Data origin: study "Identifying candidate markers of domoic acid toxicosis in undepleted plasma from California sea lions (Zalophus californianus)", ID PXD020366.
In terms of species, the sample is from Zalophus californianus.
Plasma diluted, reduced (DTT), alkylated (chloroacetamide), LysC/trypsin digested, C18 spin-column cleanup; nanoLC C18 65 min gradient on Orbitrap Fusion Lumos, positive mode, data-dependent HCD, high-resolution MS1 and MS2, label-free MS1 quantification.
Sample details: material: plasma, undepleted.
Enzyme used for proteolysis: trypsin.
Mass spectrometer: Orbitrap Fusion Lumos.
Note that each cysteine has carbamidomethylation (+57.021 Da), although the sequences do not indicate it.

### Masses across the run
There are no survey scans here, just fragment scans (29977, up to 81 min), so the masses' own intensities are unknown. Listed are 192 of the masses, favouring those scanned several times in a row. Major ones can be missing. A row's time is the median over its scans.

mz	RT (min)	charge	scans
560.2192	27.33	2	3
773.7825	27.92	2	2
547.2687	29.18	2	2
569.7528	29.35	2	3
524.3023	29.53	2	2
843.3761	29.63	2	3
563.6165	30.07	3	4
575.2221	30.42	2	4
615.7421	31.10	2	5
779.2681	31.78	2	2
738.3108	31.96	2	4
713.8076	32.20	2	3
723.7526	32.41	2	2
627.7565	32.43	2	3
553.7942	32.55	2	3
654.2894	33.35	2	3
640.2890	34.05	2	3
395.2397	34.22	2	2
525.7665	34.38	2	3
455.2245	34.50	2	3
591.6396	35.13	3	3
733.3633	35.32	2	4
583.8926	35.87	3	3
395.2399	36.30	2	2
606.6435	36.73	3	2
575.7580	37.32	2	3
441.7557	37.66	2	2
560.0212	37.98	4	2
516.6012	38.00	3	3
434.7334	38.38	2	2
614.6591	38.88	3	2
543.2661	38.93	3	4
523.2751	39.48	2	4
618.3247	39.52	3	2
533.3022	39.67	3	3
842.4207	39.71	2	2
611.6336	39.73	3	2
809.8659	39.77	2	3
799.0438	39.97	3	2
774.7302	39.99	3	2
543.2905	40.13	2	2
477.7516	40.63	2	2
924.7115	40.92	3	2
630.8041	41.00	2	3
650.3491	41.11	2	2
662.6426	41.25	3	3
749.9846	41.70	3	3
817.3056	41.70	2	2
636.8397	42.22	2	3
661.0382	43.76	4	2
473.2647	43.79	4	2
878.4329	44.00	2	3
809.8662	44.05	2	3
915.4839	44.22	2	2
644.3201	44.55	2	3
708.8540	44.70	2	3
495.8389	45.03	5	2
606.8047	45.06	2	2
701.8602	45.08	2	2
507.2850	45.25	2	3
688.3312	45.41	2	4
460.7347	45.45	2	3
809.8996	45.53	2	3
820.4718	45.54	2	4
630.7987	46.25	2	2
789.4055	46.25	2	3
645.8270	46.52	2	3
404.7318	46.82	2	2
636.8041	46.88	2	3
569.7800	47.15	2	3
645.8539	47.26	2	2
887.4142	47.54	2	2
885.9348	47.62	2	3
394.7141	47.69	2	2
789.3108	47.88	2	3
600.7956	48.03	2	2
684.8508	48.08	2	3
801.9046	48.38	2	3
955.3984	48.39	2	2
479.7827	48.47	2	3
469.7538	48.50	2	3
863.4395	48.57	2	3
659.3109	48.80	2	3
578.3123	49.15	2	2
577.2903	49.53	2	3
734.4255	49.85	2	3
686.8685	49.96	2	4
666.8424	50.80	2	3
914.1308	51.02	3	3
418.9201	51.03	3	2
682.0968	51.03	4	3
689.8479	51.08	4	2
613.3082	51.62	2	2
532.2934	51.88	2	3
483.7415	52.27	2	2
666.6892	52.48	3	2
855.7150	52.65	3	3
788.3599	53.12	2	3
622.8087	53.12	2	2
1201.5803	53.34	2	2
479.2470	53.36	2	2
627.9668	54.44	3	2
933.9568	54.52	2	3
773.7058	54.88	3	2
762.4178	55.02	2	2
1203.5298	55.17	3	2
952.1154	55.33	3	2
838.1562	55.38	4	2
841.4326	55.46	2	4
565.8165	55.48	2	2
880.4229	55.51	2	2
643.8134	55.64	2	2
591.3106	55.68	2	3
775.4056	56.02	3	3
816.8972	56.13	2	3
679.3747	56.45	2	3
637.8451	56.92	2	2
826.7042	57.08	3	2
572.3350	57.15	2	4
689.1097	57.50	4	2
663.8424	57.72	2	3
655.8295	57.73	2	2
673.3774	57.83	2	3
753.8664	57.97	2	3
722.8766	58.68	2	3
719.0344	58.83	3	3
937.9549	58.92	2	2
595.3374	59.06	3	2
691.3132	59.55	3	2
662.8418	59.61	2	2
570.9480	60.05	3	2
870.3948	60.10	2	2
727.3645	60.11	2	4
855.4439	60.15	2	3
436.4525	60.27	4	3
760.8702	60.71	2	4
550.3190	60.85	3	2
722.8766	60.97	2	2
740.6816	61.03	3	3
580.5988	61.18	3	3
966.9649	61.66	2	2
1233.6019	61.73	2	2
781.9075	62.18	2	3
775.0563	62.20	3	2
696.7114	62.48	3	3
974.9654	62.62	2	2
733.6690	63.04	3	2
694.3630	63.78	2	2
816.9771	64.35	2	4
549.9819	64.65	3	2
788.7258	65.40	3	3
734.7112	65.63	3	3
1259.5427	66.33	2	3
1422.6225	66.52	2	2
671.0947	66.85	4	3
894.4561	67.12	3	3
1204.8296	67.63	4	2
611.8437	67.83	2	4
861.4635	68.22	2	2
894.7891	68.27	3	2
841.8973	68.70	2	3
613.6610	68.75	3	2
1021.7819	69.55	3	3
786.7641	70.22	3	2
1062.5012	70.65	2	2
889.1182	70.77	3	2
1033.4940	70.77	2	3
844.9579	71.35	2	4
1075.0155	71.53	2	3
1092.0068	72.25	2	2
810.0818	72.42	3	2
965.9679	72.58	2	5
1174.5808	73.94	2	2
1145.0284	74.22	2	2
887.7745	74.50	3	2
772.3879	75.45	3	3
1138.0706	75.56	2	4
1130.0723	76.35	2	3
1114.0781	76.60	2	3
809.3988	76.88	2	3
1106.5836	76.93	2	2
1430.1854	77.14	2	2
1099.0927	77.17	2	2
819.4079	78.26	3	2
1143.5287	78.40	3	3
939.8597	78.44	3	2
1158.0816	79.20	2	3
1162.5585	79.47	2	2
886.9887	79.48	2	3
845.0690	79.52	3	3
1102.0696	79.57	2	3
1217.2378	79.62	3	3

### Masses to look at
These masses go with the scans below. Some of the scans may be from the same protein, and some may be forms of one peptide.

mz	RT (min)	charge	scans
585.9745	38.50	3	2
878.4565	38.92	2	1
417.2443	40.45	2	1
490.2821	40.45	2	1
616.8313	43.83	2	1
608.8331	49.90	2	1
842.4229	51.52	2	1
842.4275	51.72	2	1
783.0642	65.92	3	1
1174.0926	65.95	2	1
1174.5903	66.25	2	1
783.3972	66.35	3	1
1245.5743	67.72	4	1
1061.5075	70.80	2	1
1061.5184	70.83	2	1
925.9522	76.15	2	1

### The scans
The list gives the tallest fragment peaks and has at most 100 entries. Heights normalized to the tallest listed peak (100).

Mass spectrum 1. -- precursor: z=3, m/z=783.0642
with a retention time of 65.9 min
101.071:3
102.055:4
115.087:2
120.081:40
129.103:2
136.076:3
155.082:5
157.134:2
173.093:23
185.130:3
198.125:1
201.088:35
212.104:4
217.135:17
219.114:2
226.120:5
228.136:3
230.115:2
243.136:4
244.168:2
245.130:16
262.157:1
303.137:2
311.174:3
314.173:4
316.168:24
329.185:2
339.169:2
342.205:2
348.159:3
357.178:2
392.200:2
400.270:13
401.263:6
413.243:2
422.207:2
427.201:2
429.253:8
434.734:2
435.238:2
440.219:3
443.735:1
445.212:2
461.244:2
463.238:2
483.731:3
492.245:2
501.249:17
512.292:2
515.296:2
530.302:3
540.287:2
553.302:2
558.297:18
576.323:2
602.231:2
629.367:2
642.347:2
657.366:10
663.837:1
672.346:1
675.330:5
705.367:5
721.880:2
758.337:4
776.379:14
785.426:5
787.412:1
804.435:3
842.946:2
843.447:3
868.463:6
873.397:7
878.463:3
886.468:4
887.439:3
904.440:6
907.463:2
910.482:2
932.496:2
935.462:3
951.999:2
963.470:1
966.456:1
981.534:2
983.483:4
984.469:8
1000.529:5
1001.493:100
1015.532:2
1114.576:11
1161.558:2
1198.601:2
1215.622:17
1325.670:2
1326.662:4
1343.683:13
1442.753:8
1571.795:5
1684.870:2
Proposed peptide: AEFPFALEVQTLPQTCDRPK
P(correct): 0.99
Other candidates: none close
Protein: Alpha-2-macroglobulin (LOC113922167, A0A6J2D0A8)
Fragment ions: 101.071 (imm. Q); 102.055 (imm. E); 120.081 (imm. F); 129.103 (y1-18); 157.134 (int. AL-28); 173.093 (a2); 185.130 (int. AL); 198.125 (int. PQ-28); 201.088 (b2); 212.104 (int. QT-18); 217.135 (int. FP-28); 219.114 (int. FA); 226.120 (int. PQ); 228.136 (int. VQ); 230.115 (int. QT); 243.136 (int. LE); 244.168 (y2); 245.130 (int. FP); 311.174 (int. VQT-18); 314.173 (int. ALE); 316.168 (int. PFA); 329.185 (int. VQT); 339.169 (int. EVQ-18); 342.205 (int. LEV); 348.159 (b3); 357.178 (int. EVQ); 392.200 (int. FPF); 400.270 (y3); 413.243 (int. ALEV); 427.201 (b4-18); 429.253 (int. PFAL); 445.212 (b4); 461.244 (int. FALE); 463.238 (int. FPFA); 492.245 (y8-18^2); 501.249 (y8^2); 515.296 (y4); 558.297 (int. PFALE); 602.231 (int. PQTCD); 657.366 (int. PFALEV); 663.837 (y11-17^2); 672.346 (y11^2); 675.330 (y5); 721.880 (y12^2); 776.379 (y6); 842.946 (y14^2); 843.447 (y14^2 M+1); 878.463 (y15^2); 887.439 (b8-18); 904.440 (y7); 951.999 (y16^2); 983.483 (y8-18); 984.469 (y8-17); 1000.529 (y17^2); 1001.493 (y8); 1114.576 (y9); 1198.601 (y10-17); 1215.622 (y10); 1325.670 (y11-18); 1326.662 (y11-17); 1343.683 (y11); 1442.753 (y12); 1684.870 (y14)

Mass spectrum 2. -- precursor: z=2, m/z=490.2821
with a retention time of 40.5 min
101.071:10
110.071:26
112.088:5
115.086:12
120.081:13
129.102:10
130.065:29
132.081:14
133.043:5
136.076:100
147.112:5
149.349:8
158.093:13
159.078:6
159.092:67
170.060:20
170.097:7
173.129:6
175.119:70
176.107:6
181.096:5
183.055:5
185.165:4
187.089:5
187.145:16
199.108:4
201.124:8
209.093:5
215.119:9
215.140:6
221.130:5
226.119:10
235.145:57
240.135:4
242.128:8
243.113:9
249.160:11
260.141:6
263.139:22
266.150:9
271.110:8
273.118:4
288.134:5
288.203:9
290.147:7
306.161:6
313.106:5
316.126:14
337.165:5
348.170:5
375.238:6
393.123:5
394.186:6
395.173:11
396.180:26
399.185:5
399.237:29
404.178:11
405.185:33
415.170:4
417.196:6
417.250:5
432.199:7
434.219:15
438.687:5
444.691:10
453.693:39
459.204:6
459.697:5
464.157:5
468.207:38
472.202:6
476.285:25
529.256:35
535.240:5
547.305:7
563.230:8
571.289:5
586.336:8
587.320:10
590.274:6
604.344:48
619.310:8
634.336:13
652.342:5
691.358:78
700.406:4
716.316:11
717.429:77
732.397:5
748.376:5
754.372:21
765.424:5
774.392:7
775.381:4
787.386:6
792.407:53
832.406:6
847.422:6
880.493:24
Proposed peptide: VYLQTSLR
P(correct): 0.99
Other candidates: none close
Protein: Alpha-2-macroglobulin (LOC113922167, A0A6J2D0A8)
Fragment ions: 101.071 (imm. Q); 112.088 (imm. R-17); 136.076 (imm. Y); 158.093 (y1-17); 175.119 (y1); 235.145 (a2); 263.139 (b2); 288.203 (y2); 375.238 (y3); 476.285 (y4); 586.336 (y5-18); 587.320 (b5-18); 604.344 (y5); 700.406 (y6-17); 717.429 (y6); 880.493 (y7)

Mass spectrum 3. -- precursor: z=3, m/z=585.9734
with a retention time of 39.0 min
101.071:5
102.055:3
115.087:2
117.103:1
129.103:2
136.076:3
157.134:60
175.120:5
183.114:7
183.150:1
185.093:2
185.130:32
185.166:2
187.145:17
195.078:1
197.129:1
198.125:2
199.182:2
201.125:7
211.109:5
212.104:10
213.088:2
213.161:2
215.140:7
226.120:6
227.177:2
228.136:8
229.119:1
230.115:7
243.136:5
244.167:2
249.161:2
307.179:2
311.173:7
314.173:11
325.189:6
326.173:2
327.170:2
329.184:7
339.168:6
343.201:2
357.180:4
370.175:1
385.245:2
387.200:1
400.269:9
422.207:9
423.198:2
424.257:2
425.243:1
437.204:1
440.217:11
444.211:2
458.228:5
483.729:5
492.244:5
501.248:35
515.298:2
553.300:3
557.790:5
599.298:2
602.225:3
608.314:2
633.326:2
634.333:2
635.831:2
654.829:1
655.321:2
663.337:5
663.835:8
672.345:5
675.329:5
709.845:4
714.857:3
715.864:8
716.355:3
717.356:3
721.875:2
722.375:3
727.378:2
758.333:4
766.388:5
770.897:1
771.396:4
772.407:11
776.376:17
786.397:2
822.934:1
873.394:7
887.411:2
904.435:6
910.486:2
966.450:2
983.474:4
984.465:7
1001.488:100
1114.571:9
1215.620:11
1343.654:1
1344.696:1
Compared with scan 1, this peptide measures about 591.27 Da lighter. Recurring here: that scan's y6, y7, y8, y8^2, y9, y10, y11^2 and y12^2.
Proposed peptide: ALEVQTLPQTCDRPK
P(correct): 0.99
Other candidates: none close
Protein: Alpha-2-macroglobulin (LOC113922167, A0A6J2D0A8)
Fragment ions: 101.071 (imm. Q); 102.055 (imm. E); 129.103 (y1-18); 157.134 (a2); 185.130 (b2); 187.145 (int. TL-28); 197.129 (int. TL-18); 198.125 (int. PQ-28); 201.125 (int. EV-28); 211.109 (int. EV-18); 212.104 (int. QT-18); 215.140 (int. TL); 226.120 (int. PQ); 228.136 (int. VQ); 229.119 (int. EV); 230.115 (int. QT); 243.136 (int. LE); 244.167 (y2); 311.173 (int. VQT-18); 314.173 (b3); 325.189 (int. QTL-18); 327.170 (int. PQT); 329.184 (int. VQT); 339.168 (int. EVQ-18); 343.201 (int. QTL); 357.180 (int. EVQ); 400.269 (y3); 444.211 (y7-17^2); 458.228 (int. EVQT); 492.244 (y8-18^2); 501.248 (y8^2); 515.298 (y4); 557.790 (y9^2); 602.225 (int. PQTCD); 608.314 (y10^2); 663.337 (y11-18^2); 663.835 (y11-17^2); 672.345 (y11^2); 675.329 (y5); 721.875 (y12^2); 722.375 (y12^2 M+1); 758.333 (int. PQTCDR); 776.376 (y6); 786.397 (y13^2); 887.411 (y7-17); 904.435 (y7); 983.474 (y8-18); 984.465 (y8-17); 1001.488 (y8); 1114.571 (y9); 1215.620 (y10)

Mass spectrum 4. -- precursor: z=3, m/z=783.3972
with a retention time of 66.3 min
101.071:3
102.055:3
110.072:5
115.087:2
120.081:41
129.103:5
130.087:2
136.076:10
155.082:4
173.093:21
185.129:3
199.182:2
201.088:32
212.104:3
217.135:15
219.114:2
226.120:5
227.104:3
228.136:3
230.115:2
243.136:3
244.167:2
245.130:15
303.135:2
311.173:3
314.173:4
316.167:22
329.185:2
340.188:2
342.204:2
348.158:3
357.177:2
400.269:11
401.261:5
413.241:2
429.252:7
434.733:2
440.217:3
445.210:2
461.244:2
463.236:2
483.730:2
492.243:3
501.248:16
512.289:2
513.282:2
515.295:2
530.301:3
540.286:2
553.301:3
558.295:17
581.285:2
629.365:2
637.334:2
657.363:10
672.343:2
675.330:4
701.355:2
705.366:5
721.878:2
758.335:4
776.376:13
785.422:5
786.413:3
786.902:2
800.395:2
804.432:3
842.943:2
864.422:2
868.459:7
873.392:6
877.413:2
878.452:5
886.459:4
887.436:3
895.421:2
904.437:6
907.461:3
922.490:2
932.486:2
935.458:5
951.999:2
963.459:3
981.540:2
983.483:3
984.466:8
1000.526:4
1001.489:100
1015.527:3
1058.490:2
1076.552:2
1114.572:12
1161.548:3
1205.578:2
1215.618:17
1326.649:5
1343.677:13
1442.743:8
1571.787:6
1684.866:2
Proposed peptide: AEFPFALEVQTLPQTCDRPK via the M+1 peak
P(correct): 0.99
Other candidates: none close
Protein: Alpha-2-macroglobulin (LOC113922167, A0A6J2D0A8)
Fragment ions: 101.071 (imm. Q); 102.055 (imm. E); 120.081 (imm. F); 129.103 (y1-18); 130.087 (y1-17); 173.093 (a2); 185.129 (int. AL); 201.088 (b2); 212.104 (int. QT-18); 217.135 (int. FP-28); 219.114 (int. FA); 226.120 (int. PQ); 228.136 (int. VQ); 230.115 (int. QT); 243.136 (int. LE); 244.167 (y2); 245.130 (int. FP); 311.173 (int. VQT-18); 314.173 (int. ALE); 316.167 (int. PFA); 329.185 (int. VQT); 342.204 (int. LEV); 348.158 (b3); 357.177 (int. EVQ); 400.269 (y3); 413.241 (int. ALEV); 429.252 (int. PFAL); 445.210 (b4); 461.244 (int. FALE); 463.236 (int. FPFA); 492.243 (y8-18^2); 501.248 (y8^2); 515.295 (y4); 558.295 (int. PFALE); 657.363 (int. PFALEV); 672.343 (y11^2); 675.330 (y5); 721.878 (y12^2); 776.376 (y6); 842.943 (y14^2); 878.452 (y15^2); 887.436 (b8-18); 904.437 (y7); 951.999 (y16^2); 983.483 (y8-18); 984.466 (y8-17); 1000.526 (y17^2); 1001.489 (y8); 1114.572 (y9); 1215.618 (y10); 1326.649 (y11-17); 1343.677 (y11); 1442.743 (y12); 1571.787 (y13); 1684.866 (y14)

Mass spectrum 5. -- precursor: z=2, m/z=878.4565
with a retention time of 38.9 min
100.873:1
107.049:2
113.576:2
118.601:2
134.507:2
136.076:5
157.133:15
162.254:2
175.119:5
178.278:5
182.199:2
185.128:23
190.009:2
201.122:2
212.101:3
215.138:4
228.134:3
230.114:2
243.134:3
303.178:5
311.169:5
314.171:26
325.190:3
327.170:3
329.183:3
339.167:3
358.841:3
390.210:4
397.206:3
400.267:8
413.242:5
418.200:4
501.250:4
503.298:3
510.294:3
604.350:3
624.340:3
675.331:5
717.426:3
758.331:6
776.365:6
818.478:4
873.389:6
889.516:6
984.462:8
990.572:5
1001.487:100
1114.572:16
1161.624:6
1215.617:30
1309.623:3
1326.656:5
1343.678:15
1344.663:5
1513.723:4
The same neutral mass as scan 3, at another charge and at about the same time. The peaks in common include that scan's b3, y3, y5, y6, y8, y8^2, y9 and y10.
Proposed peptide: ALEVQTLPQTCDRPK
P(correct): 0.99
Other candidates: none close
Protein: Alpha-2-macroglobulin (LOC113922167, A0A6J2D0A8)
Fragment ions: 157.133 (a2); 185.128 (b2); 215.138 (int. TL); 228.134 (int. VQ); 230.114 (int. QT); 243.134 (int. LE); 314.171 (b3); 327.170 (int. PQT); 329.183 (int. VQT); 400.267 (y3); 413.242 (b4); 501.250 (y8^2); 624.340 (b6-18); 675.331 (y5); 758.331 (int. PQTCDR); 776.365 (y6); 984.462 (y8-17); 1001.487 (y8); 1114.572 (y9); 1215.617 (y10); 1326.656 (y11-17); 1343.678 (y11)

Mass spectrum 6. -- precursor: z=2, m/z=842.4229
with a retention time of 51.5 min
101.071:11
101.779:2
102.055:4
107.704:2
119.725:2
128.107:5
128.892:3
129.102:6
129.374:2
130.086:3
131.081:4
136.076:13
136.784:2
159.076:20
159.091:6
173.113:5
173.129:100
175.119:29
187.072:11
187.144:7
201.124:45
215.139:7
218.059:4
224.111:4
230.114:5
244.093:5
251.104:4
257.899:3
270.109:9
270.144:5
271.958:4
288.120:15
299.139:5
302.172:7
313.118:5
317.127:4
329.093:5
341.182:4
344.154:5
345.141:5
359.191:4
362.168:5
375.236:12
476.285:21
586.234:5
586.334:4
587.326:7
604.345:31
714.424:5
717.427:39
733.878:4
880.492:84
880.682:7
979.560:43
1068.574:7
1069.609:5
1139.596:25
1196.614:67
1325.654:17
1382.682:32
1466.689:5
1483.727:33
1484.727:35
Relative to scan 2, this peptide measures about 704.28 Da heavier. Recurring here: that scan's y1, y3, y4, y5, y6 and y7.
Proposed peptide: TVTGEGCVYLQTSLR
P(correct): 0.99
Other candidates: none close
Protein: Alpha-2-macroglobulin (LOC113922167, A0A6J2D0A8)
Fragment ions: 101.071 (imm. Q); 102.055 (imm. E); 131.081 (int. TG-28); 136.076 (imm. Y); 159.076 (int. TG); 173.129 (a2); 175.119 (y1); 187.072 (int. GE); 201.124 (b2); 218.059 (int. GC); 230.114 (int. QT); 244.093 (int. GEG); 270.109 (int. TGE-18); 288.120 (int. TGE); 302.172 (b3); 317.127 (int. GCV); 341.182 (b4-18); 345.141 (int. TGEG); 359.191 (b4); 375.236 (y3); 476.285 (y4); 586.334 (y5-18); 604.345 (y5); 717.427 (y6); 880.492 (y7); 979.560 (y8); 1139.596 (y9); 1196.614 (y10); 1325.654 (y11); 1382.682 (y12); 1466.689 (y13-17); 1483.727 (y13); 1484.727 (y13 M+1)

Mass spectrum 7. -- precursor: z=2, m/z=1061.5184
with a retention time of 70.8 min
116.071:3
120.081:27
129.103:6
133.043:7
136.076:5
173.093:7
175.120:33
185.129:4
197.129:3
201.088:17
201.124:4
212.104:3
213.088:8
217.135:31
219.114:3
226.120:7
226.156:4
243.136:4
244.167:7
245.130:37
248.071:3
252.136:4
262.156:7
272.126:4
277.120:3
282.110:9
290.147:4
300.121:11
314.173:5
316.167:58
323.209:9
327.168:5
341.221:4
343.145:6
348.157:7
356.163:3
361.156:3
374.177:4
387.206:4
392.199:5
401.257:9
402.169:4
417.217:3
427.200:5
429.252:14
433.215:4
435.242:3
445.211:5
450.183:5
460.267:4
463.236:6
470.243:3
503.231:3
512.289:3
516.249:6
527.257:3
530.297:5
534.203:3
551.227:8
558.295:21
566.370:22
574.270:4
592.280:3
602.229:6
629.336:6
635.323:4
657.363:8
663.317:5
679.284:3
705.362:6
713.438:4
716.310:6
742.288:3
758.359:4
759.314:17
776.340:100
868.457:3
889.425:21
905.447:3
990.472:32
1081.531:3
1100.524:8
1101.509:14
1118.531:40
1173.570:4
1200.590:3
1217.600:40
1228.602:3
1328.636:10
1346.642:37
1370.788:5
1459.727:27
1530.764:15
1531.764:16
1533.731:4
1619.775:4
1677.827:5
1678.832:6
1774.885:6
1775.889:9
Against scan 1, this peptide measures about 225.15 Da lighter. Recurring here: scan 1's b2, b3 and b4. Moved by the same mass: scan 1's y3 to 175.120 (y1 here), y4 to 290.147 (y2 here), y5 to 450.183 (y3 here), y6 to 551.227 (y4 here), y7 to 679.284 (y5 here).
Proposed peptide: AEFPFALEVQTLPQTCDR
P(correct): 0.99
Other candidates: none close
Protein: Alpha-2-macroglobulin (LOC113922167, A0A6J2D0A8)
Fragment ions: 120.081 (imm. F); 133.043 (imm. C(cam)); 173.093 (a2); 175.120 (y1); 185.129 (int. AL); 201.088 (b2); 217.135 (int. FP-28); 219.114 (int. FA); 226.120 (int. PQ); 243.136 (int. LE); 245.130 (int. FP); 277.120 (int. EF); 290.147 (y2); 314.173 (int. ALE); 316.167 (int. PFA); 327.168 (int. PQT); 348.157 (b3); 392.199 (int. FPF); 417.217 (a4); 427.200 (b4-18); 429.252 (int. PFAL); 445.211 (b4); 450.183 (y3); 463.236 (int. FPFA); 534.203 (y4-17); 551.227 (y4); 558.295 (int. PFALE); 574.270 (b5-18); 592.280 (b5); 602.229 (int. PQTCD); 635.323 (a6); 657.363 (int. PFALEV); 663.317 (b6); 679.284 (y5); 759.314 (y6-17); 776.340 (y6); 889.425 (y7); 905.447 (b8); 990.472 (y8); 1100.524 (y9-18); 1101.509 (y9-17); 1118.531 (y9); 1217.600 (y10); 1328.636 (y11-18); 1346.642 (y11); 1459.727 (y12); 1530.764 (y13); 1531.764 (y13 M+1); 1677.827 (y14); 1678.832 (y14 M+1); 1774.885 (y15); 1775.889 (y15 M+1)

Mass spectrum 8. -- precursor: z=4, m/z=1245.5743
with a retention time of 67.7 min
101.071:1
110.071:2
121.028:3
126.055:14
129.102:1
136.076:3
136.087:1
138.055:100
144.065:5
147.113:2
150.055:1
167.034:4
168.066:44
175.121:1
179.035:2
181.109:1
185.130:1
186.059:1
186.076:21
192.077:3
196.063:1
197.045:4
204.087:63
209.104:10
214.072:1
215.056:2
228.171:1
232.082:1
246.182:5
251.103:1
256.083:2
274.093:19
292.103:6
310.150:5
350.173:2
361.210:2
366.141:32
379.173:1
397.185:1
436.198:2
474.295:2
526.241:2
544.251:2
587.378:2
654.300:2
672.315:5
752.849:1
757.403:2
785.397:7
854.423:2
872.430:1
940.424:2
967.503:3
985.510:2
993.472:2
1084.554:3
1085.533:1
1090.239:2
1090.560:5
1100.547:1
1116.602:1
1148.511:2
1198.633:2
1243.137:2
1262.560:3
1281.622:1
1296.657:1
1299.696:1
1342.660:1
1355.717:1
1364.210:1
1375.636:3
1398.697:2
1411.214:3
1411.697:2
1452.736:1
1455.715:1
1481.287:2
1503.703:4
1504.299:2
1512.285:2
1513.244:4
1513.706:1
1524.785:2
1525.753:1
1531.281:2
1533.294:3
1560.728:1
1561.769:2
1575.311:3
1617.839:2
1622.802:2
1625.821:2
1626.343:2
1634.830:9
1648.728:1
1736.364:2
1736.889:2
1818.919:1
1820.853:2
Proposed peptide: AHTSFQISLN(+1913.68)VSYTGSRPTSNMVIIDVK
P(correct): 0.90
Other candidates: none close
Protein: Alpha-2-macroglobulin (LOC113922167, A0A6J2D0A8)
Fragment ions: 101.071 (imm. Q); 110.071 (imm. H); 129.102 (y1-18); 136.076 (imm. Y); 138.055 (HexNAc fragment); 144.065 (HexNAc fragment); 147.113 (y1); 168.066 (HexNAc-2H2O); 181.109 (y3^2); 186.076 (HexNAc-H2O); 204.087 (HexNAc); 209.104 (b2); 228.171 (y2-18); 246.182 (y2); 251.103 (int. SY); 274.093 (NeuAc-H2O); 292.103 (NeuAc); 310.150 (b3); 350.173 (int. VSY); 361.210 (y3); 366.141 (HexHexNAc); 379.173 (b4-18); 397.185 (b4); 474.295 (y4); 526.241 (b5-18); 544.251 (b5); 587.378 (y5); 654.300 (b6-18); 672.315 (b6); 757.403 (a7); 785.397 (b7); 854.423 (b8-18); 872.430 (b8); 967.503 (b9-18); 985.510 (b9); 1090.239 (Y1^3); 1198.633 (b11); 1296.657 (b24^2); 1533.294 (Y0^2); 1634.830 (Y1^2); 1736.364 (Y2^2)

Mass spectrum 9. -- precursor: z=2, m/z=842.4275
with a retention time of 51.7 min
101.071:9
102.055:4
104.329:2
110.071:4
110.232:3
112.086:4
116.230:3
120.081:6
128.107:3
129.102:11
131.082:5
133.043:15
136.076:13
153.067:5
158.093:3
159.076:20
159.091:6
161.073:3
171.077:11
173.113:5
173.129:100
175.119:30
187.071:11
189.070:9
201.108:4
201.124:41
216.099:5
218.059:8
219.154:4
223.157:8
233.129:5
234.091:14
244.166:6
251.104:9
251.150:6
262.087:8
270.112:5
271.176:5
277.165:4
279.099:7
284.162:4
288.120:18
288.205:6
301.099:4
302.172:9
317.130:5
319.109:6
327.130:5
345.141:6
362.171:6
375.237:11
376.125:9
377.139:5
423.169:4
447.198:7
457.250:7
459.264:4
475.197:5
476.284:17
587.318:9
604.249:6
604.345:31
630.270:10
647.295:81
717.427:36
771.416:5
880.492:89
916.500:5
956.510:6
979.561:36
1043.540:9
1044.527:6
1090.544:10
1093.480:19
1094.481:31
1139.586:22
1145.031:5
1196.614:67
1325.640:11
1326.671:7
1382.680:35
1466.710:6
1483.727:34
The same precursor as scan 6 and at about the same time. Recurring here: scan 6's y5, y6, y7, y8, y9, y10, y12 and y13.
Proposed peptide: TVTGEGCVYLQTSLR
P(correct): 0.90
Other candidates: none close
Protein: Alpha-2-macroglobulin (LOC113922167, A0A6J2D0A8)
Fragment ions: 101.071 (imm. Q); 102.055 (imm. E); 112.086 (imm. R-17); 131.082 (int. TG-28); 133.043 (imm. C(cam)); 136.076 (imm. Y); 158.093 (y1-17); 159.076 (int. TG); 173.129 (a2); 175.119 (y1); 187.071 (int. GE); 201.124 (b2); 218.059 (int. GC); 270.112 (int. TGE-18); 271.176 (y2-17); 284.162 (b3-18); 288.120 (int. TGE); 288.205 (y2); 302.172 (b3); 317.130 (int. GCV); 345.141 (int. TGEG); 375.237 (y3); 423.169 (int. CVY); 476.284 (y4); 587.318 (y5-17); 604.345 (y5); 717.427 (y6); 880.492 (y7); 979.561 (y8); 1139.586 (y9); 1196.614 (y10); 1382.680 (y12); 1466.710 (y13-17); 1483.727 (y13)

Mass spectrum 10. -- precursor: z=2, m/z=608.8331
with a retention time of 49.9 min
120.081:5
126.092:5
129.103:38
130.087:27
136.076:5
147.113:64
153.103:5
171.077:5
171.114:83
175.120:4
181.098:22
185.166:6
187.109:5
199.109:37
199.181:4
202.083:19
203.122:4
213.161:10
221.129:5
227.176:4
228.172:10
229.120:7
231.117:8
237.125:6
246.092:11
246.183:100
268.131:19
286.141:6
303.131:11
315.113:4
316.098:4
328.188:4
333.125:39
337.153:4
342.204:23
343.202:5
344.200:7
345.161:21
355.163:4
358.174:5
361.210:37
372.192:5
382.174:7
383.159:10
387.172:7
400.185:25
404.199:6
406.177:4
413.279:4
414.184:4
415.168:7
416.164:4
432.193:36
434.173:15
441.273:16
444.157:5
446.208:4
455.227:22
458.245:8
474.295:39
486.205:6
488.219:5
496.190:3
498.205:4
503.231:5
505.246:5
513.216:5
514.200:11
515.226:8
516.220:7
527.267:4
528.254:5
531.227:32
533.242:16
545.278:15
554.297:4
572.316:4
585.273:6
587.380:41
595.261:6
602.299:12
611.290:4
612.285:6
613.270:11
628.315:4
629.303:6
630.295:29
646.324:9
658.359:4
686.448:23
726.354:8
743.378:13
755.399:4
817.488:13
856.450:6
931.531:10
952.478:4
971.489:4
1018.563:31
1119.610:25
Proposed peptide: PTSNMVIIDVK
P(correct): 0.99
Other candidates: none close
Protein: Alpha-2-macroglobulin (LOC113922167, A0A6J2D0A8)
Fragment ions: 129.103 (y1-18); 130.087 (y1-17); 147.113 (y1); 171.114 (a2); 181.098 (b2-18); 185.166 (int. VI-28); 199.109 (b2); 199.181 (int. II-28); 202.083 (int. SN); 203.122 (int. MV-28); 213.161 (int. VI); 227.176 (int. II); 228.172 (y2-18); 229.120 (int. ID); 231.117 (int. MV); 246.092 (int. NM); 246.183 (y2); 268.131 (b3-18); 286.141 (b3); 303.131 (int. TSN); 315.113 (int. SNM-18); 328.188 (int. IDV); 333.125 (int. SNM); 342.204 (int. IID); 343.202 (y3-18); 344.200 (int. MVI); 345.161 (int. NMV); 361.210 (y3); 372.192 (a4); 382.174 (b4-18); 383.159 (b4-17); 400.185 (b4); 432.193 (int. SNMV); 434.173 (int. TSNM); 441.273 (int. VIID); 458.245 (int. NMVI); 474.295 (y4); 503.231 (a5); 513.216 (b5-18); 514.200 (b5-17); 531.227 (b5); 587.380 (y5); 602.299 (a6); 612.285 (b6-18); 613.270 (b6-17); 630.295 (b6); 686.448 (y6); 726.354 (b7-17); 743.378 (b7); 817.488 (y7); 931.531 (y8); 971.489 (b9); 1018.563 (y9); 1119.610 (y10)

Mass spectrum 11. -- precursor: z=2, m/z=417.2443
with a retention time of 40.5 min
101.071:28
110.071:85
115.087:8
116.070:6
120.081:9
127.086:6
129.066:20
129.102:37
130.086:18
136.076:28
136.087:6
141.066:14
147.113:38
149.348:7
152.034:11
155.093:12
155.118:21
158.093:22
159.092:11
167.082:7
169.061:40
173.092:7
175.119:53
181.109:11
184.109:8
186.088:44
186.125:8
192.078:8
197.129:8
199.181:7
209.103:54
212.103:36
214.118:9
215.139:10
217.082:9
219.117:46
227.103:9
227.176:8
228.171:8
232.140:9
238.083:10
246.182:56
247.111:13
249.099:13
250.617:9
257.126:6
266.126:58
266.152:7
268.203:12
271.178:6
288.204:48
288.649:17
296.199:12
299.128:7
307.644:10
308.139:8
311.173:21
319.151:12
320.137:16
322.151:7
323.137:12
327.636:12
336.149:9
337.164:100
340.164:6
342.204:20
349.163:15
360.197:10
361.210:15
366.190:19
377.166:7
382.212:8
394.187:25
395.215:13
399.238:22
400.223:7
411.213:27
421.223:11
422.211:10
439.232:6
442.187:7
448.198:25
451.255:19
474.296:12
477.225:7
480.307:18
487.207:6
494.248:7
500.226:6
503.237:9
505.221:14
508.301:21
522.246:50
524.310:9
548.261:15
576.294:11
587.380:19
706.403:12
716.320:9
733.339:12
Relative to scan 10, the neutral mass is about 383.18 Da lighter. The peaks in common include that scan's y1, y2, y3, y4 and y5. Moved by the same mass: scan 10's b6 to 247.111 (b2 here), b7 to 360.197 (b3 here).
Proposed peptide: M(+15.99)VIIDVK
P(correct): 0.80
Other candidates: none close
Protein: Alpha-2-macroglobulin (LOC113922167, A0A6J2D0A8), if the peptide is right
Fragment ions: 129.102 (y1-18); 130.086 (y1-17); 147.113 (y1); 219.117 (a2); 228.171 (y2-18); 246.182 (y2); 247.111 (b2); 296.199 (b3-64); 360.197 (b3); 361.210 (y3); 474.296 (y4); 524.310 (b5-64); 587.380 (y5)

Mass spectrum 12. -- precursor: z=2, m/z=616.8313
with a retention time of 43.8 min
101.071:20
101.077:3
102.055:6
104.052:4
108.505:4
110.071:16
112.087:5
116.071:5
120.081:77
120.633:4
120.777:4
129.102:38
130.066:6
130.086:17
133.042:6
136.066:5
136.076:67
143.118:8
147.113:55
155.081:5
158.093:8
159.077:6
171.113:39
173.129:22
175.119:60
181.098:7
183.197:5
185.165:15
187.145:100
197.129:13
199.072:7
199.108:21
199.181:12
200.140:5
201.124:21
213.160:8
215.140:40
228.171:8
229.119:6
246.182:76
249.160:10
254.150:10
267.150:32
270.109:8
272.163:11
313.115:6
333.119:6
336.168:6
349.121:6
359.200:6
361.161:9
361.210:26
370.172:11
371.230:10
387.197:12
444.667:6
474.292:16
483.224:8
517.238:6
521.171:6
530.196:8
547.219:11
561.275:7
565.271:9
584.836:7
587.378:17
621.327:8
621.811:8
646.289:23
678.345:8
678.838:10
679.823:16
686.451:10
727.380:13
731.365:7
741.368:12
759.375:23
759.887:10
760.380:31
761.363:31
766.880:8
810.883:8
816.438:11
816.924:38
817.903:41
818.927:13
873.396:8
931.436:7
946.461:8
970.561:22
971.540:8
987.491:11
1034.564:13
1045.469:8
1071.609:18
Relative to scan 10, the neutral mass is about 16.00 Da heavier. Shared peaks include scan 10's b2, y1, y2, y3, y4, y5 and y6. Shifted by that mass: that scan's b5 to 547.219, b6 to 646.289, b7 to 759.375, b9 to 987.491, y9 to 1034.564.
Proposed peptide: PTSNM(+15.99)VIIDVK
P(correct): 0.99
Other candidates: none close
Protein: Alpha-2-macroglobulin (LOC113922167, A0A6J2D0A8)
Fragment ions: 104.052 (imm. M); 129.102 (y1-18); 130.086 (y1-17); 147.113 (y1); 171.113 (a2); 181.098 (b2-18); 199.108 (b2); 228.171 (y2-18); 246.182 (y2); 349.121 (int. SNM(+15.99)); 361.210 (y3); 474.292 (y4); 483.224 (b5-64); 530.196 (b5-17); 547.219 (b5); 584.836 (precursor-64^2); 587.378 (y5); 646.289 (b6); 686.451 (y6); 741.368 (b7-18); 759.375 (b7); 970.561 (y9-64); 987.491 (b9); 1034.564 (y9); 1071.609 (y10-64)

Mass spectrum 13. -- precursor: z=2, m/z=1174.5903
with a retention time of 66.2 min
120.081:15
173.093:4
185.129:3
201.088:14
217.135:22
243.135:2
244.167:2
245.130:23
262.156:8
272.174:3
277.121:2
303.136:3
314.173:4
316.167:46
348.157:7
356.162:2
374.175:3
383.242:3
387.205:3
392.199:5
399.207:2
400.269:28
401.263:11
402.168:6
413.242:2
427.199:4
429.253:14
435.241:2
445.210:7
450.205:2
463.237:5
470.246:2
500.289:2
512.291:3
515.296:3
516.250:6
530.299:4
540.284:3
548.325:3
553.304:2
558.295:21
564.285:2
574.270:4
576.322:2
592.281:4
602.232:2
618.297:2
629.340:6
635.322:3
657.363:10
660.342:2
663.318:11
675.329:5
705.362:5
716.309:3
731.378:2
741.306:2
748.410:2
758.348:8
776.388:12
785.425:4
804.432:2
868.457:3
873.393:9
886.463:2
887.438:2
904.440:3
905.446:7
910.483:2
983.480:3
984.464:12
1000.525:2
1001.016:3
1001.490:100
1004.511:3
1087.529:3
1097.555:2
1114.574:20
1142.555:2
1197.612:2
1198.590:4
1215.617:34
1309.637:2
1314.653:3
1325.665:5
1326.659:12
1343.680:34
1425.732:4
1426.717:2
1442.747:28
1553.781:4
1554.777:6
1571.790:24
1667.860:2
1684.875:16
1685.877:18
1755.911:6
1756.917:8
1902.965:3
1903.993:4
Proposed peptide: AEFPFALEVQTLPQTCDRPK via the M+1 peak
P(correct): 0.99
Other candidates: none close
Protein: Alpha-2-macroglobulin (LOC113922167, A0A6J2D0A8)
Fragment ions: 120.081 (imm. F); 173.093 (a2); 185.129 (int. AL); 201.088 (b2); 217.135 (int. FP-28); 243.135 (int. LE); 244.167 (y2); 245.130 (int. FP); 277.121 (int. EF); 314.173 (int. ALE); 316.167 (int. PFA); 348.157 (b3); 356.162 (int. EFP-18); 374.175 (int. EFP); 383.242 (y3-17); 392.199 (int. FPF); 400.269 (y3); 413.242 (int. ALEV); 427.199 (b4-18); 429.253 (int. PFAL); 445.210 (b4); 463.237 (int. FPFA); 515.296 (y4); 558.295 (int. PFALE); 564.285 (a5); 574.270 (b5-18); 592.281 (b5); 635.322 (a6); 657.363 (int. PFALEV); 663.318 (b6); 675.329 (y5); 887.438 (b8-18); 904.440 (y7); 905.446 (b8); 983.480 (y8-18); 984.464 (y8-17); 1000.525 (y17^2); 1001.490 (y8); 1004.511 (b9); 1097.555 (y9-17); 1114.574 (y9); 1197.612 (y10-18); 1198.590 (y10-17); 1215.617 (y10); 1325.665 (y11-18); 1326.659 (y11-17); 1343.680 (y11); 1425.732 (b13-18); 1426.717 (b13-17); 1442.747 (y12); 1554.777 (b14-17); 1667.860 (y14-17); 1684.875 (y14); 1685.877 (y14 M+1); 1755.911 (y15); 1756.917 (y15 M+1); 1902.965 (y16)

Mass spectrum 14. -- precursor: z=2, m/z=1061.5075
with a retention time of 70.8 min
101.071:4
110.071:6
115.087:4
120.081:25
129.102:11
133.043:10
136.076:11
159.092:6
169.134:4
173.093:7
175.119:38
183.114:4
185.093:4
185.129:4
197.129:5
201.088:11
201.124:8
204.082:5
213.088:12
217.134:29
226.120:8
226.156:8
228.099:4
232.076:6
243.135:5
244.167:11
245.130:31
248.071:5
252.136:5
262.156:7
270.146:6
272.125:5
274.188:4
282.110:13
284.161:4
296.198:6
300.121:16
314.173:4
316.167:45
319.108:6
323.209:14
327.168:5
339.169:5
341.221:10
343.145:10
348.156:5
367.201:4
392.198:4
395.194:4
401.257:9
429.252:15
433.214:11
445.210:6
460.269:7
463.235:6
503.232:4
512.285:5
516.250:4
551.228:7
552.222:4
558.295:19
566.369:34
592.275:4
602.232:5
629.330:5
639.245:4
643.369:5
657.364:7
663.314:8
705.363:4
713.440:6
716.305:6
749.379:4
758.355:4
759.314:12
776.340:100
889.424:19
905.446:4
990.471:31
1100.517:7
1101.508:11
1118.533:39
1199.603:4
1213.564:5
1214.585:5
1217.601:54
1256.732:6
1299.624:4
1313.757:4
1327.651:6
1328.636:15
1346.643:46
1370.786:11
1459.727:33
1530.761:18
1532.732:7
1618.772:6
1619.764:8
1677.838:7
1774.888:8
The same precursor as scan 7 and at about the same time. The peaks in common include that scan's y8, y9, y10, y11, y12, y13, y14 and y15.
Proposed peptide: AEFPFALEVQTLPQTCDR
P(correct): 0.90
Other candidates: none close
Protein: Alpha-2-macroglobulin (LOC113922167, A0A6J2D0A8)
Fragment ions: 101.071 (imm. Q); 120.081 (imm. F); 133.043 (imm. C(cam)); 173.093 (a2); 175.119 (y1); 185.129 (int. AL); 201.088 (b2); 217.134 (int. FP-28); 226.120 (int. PQ); 243.135 (int. LE); 245.130 (int. FP); 314.173 (int. ALE); 316.167 (int. PFA); 327.168 (int. PQT); 348.156 (b3); 392.198 (int. FPF); 429.252 (int. PFAL); 445.210 (b4); 463.235 (int. FPFA); 551.228 (y4); 558.295 (int. PFALE); 592.275 (b5); 657.364 (int. PFALEV); 663.314 (b6); 759.314 (y6-17); 776.340 (y6); 889.424 (y7); 905.446 (b8); 990.471 (y8); 1100.517 (y9-18); 1101.508 (y9-17); 1118.533 (y9); 1217.601 (y10); 1328.636 (y11-18); 1346.643 (y11); 1459.727 (y12); 1530.761 (y13); 1677.838 (y14); 1774.888 (y15)

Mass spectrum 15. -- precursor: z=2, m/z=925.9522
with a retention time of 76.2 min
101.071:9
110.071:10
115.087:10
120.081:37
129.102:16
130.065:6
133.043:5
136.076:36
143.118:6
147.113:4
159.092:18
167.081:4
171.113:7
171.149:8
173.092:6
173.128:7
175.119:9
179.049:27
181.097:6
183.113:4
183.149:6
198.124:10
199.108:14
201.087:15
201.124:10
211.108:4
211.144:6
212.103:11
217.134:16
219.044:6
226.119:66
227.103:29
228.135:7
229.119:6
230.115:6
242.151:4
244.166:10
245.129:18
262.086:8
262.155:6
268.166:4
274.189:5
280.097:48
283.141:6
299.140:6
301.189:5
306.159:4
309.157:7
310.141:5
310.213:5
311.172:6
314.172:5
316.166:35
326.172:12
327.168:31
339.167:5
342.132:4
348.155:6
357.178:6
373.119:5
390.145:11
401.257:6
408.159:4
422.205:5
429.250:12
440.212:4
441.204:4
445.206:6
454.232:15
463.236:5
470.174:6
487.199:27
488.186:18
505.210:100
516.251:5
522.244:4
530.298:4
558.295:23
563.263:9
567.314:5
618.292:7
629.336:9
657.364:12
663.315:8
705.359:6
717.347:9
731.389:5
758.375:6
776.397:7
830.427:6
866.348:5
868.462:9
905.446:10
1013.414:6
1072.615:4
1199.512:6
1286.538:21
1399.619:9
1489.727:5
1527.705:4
Compared with scan 14, this peptide measures about 271.11 Da lighter. Shared peaks include that scan's b2, b3, b4, b6 and b8.
Proposed peptide: AEFPFALEVQTLPQTC
P(correct): 0.99
Other candidates: none close
Protein: Alpha-2-macroglobulin (LOC113922167, A0A6J2D0A8)
Fragment ions: 101.071 (imm. Q); 120.081 (imm. F); 133.043 (imm. C(cam)); 173.092 (a2); 179.049 (y1); 201.087 (b2); 262.086 (y2-18); 280.097 (y2); 309.157 (int. PQT-18); 314.172 (int. ALE); 316.166 (int. PFA); 327.168 (int. PQT); 339.167 (int. EVQ-18); 348.155 (b3); 357.178 (int. EVQ); 390.145 (y3-18); 408.159 (y3); 429.250 (int. PFAL); 445.206 (b4); 463.236 (int. FPFA); 487.199 (y4-18); 488.186 (y4-17); 505.210 (y4); 558.295 (int. PFALE); 618.292 (y5); 657.364 (int. PFALEV); 663.315 (b6); 776.397 (b7); 905.446 (b8)

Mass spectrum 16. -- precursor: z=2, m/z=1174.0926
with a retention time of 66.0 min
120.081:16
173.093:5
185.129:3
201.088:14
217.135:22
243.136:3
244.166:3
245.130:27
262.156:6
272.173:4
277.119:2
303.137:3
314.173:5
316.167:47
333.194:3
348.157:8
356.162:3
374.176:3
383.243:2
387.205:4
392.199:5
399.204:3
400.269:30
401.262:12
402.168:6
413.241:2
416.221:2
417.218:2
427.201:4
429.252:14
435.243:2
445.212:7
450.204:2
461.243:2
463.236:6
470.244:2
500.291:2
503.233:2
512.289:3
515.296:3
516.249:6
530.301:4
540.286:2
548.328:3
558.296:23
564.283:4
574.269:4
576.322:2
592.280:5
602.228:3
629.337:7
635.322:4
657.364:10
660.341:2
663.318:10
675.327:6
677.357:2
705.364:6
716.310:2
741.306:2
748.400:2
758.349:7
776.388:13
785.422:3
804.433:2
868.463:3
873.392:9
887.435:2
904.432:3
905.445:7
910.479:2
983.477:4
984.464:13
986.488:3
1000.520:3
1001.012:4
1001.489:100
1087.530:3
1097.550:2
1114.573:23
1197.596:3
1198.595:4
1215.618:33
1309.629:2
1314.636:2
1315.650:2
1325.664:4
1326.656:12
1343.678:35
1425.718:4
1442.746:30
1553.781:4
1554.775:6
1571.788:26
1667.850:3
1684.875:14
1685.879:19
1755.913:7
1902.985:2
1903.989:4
Same neutral mass as scan 1, in a different charge state and at about the same time. Recurring here: scan 1's y7, y8, y9, y10, y11, y12, y14 and y17^2.
Proposed peptide: AEFPFALEVQTLPQTCDRPK
P(correct): 0.99
Other candidates: none close
Protein: Alpha-2-macroglobulin (LOC113922167, A0A6J2D0A8)
Fragment ions: 120.081 (imm. F); 173.093 (a2); 185.129 (int. AL); 201.088 (b2); 217.135 (int. FP-28); 243.136 (int. LE); 244.166 (y2); 245.130 (int. FP); 277.119 (int. EF); 314.173 (int. ALE); 316.167 (int. PFA); 348.157 (b3); 356.162 (int. EFP-18); 374.176 (int. EFP); 383.243 (y3-17); 392.199 (int. FPF); 400.269 (y3); 413.241 (int. ALEV); 417.218 (a4); 427.201 (b4-18); 429.252 (int. PFAL); 445.212 (b4); 461.243 (int. FALE); 463.236 (int. FPFA); 515.296 (y4); 558.296 (int. PFALE); 564.283 (a5); 574.269 (b5-18); 592.280 (b5); 602.228 (int. PQTCD); 635.322 (a6); 657.364 (int. PFALEV); 663.318 (b6); 675.327 (y5); 887.435 (b8-18); 904.432 (y7); 905.445 (b8); 983.477 (y8-18); 984.464 (y8-17); 1000.520 (y17^2); 1001.489 (y8); 1097.550 (y9-17); 1114.573 (y9); 1198.595 (y10-17); 1215.618 (y10); 1325.664 (y11-18); 1326.656 (y11-17); 1343.678 (y11); 1442.746 (y12); 1667.850 (y14-17); 1684.875 (y14); 1685.879 (y14 M+1); 1755.913 (y15); 1902.985 (y16); 1903.989 (y16 M+1)

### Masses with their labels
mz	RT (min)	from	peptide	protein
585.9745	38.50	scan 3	ALEVQTLPQTCDRPK	Alpha-2-macroglobulin (A0A6J2D0A8)
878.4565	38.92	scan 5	ALEVQTLPQTCDRPK	Alpha-2-macroglobulin (A0A6J2D0A8)
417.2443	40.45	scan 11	M(+15.99)VIIDVK (uncertain)	Alpha-2-macroglobulin (A0A6J2D0A8), if the peptide is right
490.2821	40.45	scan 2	VYLQTSLR	Alpha-2-macroglobulin (A0A6J2D0A8)
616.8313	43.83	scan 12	PTSNM(+15.99)VIIDVK	Alpha-2-macroglobulin (A0A6J2D0A8)
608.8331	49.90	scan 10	PTSNMVIIDVK	Alpha-2-macroglobulin (A0A6J2D0A8)
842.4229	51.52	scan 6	TVTGEGCVYLQTSLR	Alpha-2-macroglobulin (A0A6J2D0A8)
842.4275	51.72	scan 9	TVTGEGCVYLQTSLR	Alpha-2-macroglobulin (A0A6J2D0A8)
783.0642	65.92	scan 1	AEFPFALEVQTLPQTCDRPK	Alpha-2-macroglobulin (A0A6J2D0A8)
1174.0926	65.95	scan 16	AEFPFALEVQTLPQTCDRPK	Alpha-2-macroglobulin (A0A6J2D0A8)
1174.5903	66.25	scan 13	AEFPFALEVQTLPQTCDRPK via the M+1 peak	Alpha-2-macroglobulin (A0A6J2D0A8)
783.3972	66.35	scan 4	AEFPFALEVQTLPQTCDRPK via the M+1 peak	Alpha-2-macroglobulin (A0A6J2D0A8)
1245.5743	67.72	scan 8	AHTSFQISLN(+1913.68)VSYTGSRPTSNMVIIDVK	Alpha-2-macroglobulin (A0A6J2D0A8)
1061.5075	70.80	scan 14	AEFPFALEVQTLPQTCDR	Alpha-2-macroglobulin (A0A6J2D0A8)
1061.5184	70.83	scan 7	AEFPFALEVQTLPQTCDR	Alpha-2-macroglobulin (A0A6J2D0A8)
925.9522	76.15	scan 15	AEFPFALEVQTLPQTC	Alpha-2-macroglobulin (A0A6J2D0A8)

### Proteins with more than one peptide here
- Scans 1, 2, 3, 4, 5, 6, 7, 8, 9, 10, 12, 13, 14, 15 and 16: 8 peptides of Alpha-2-macroglobulin (LOC113922167, A0A6J2D0A8). These scans cover residues 1316-1330 and 1338-1385 of its 1480 residues. Scan 11 may belong here too.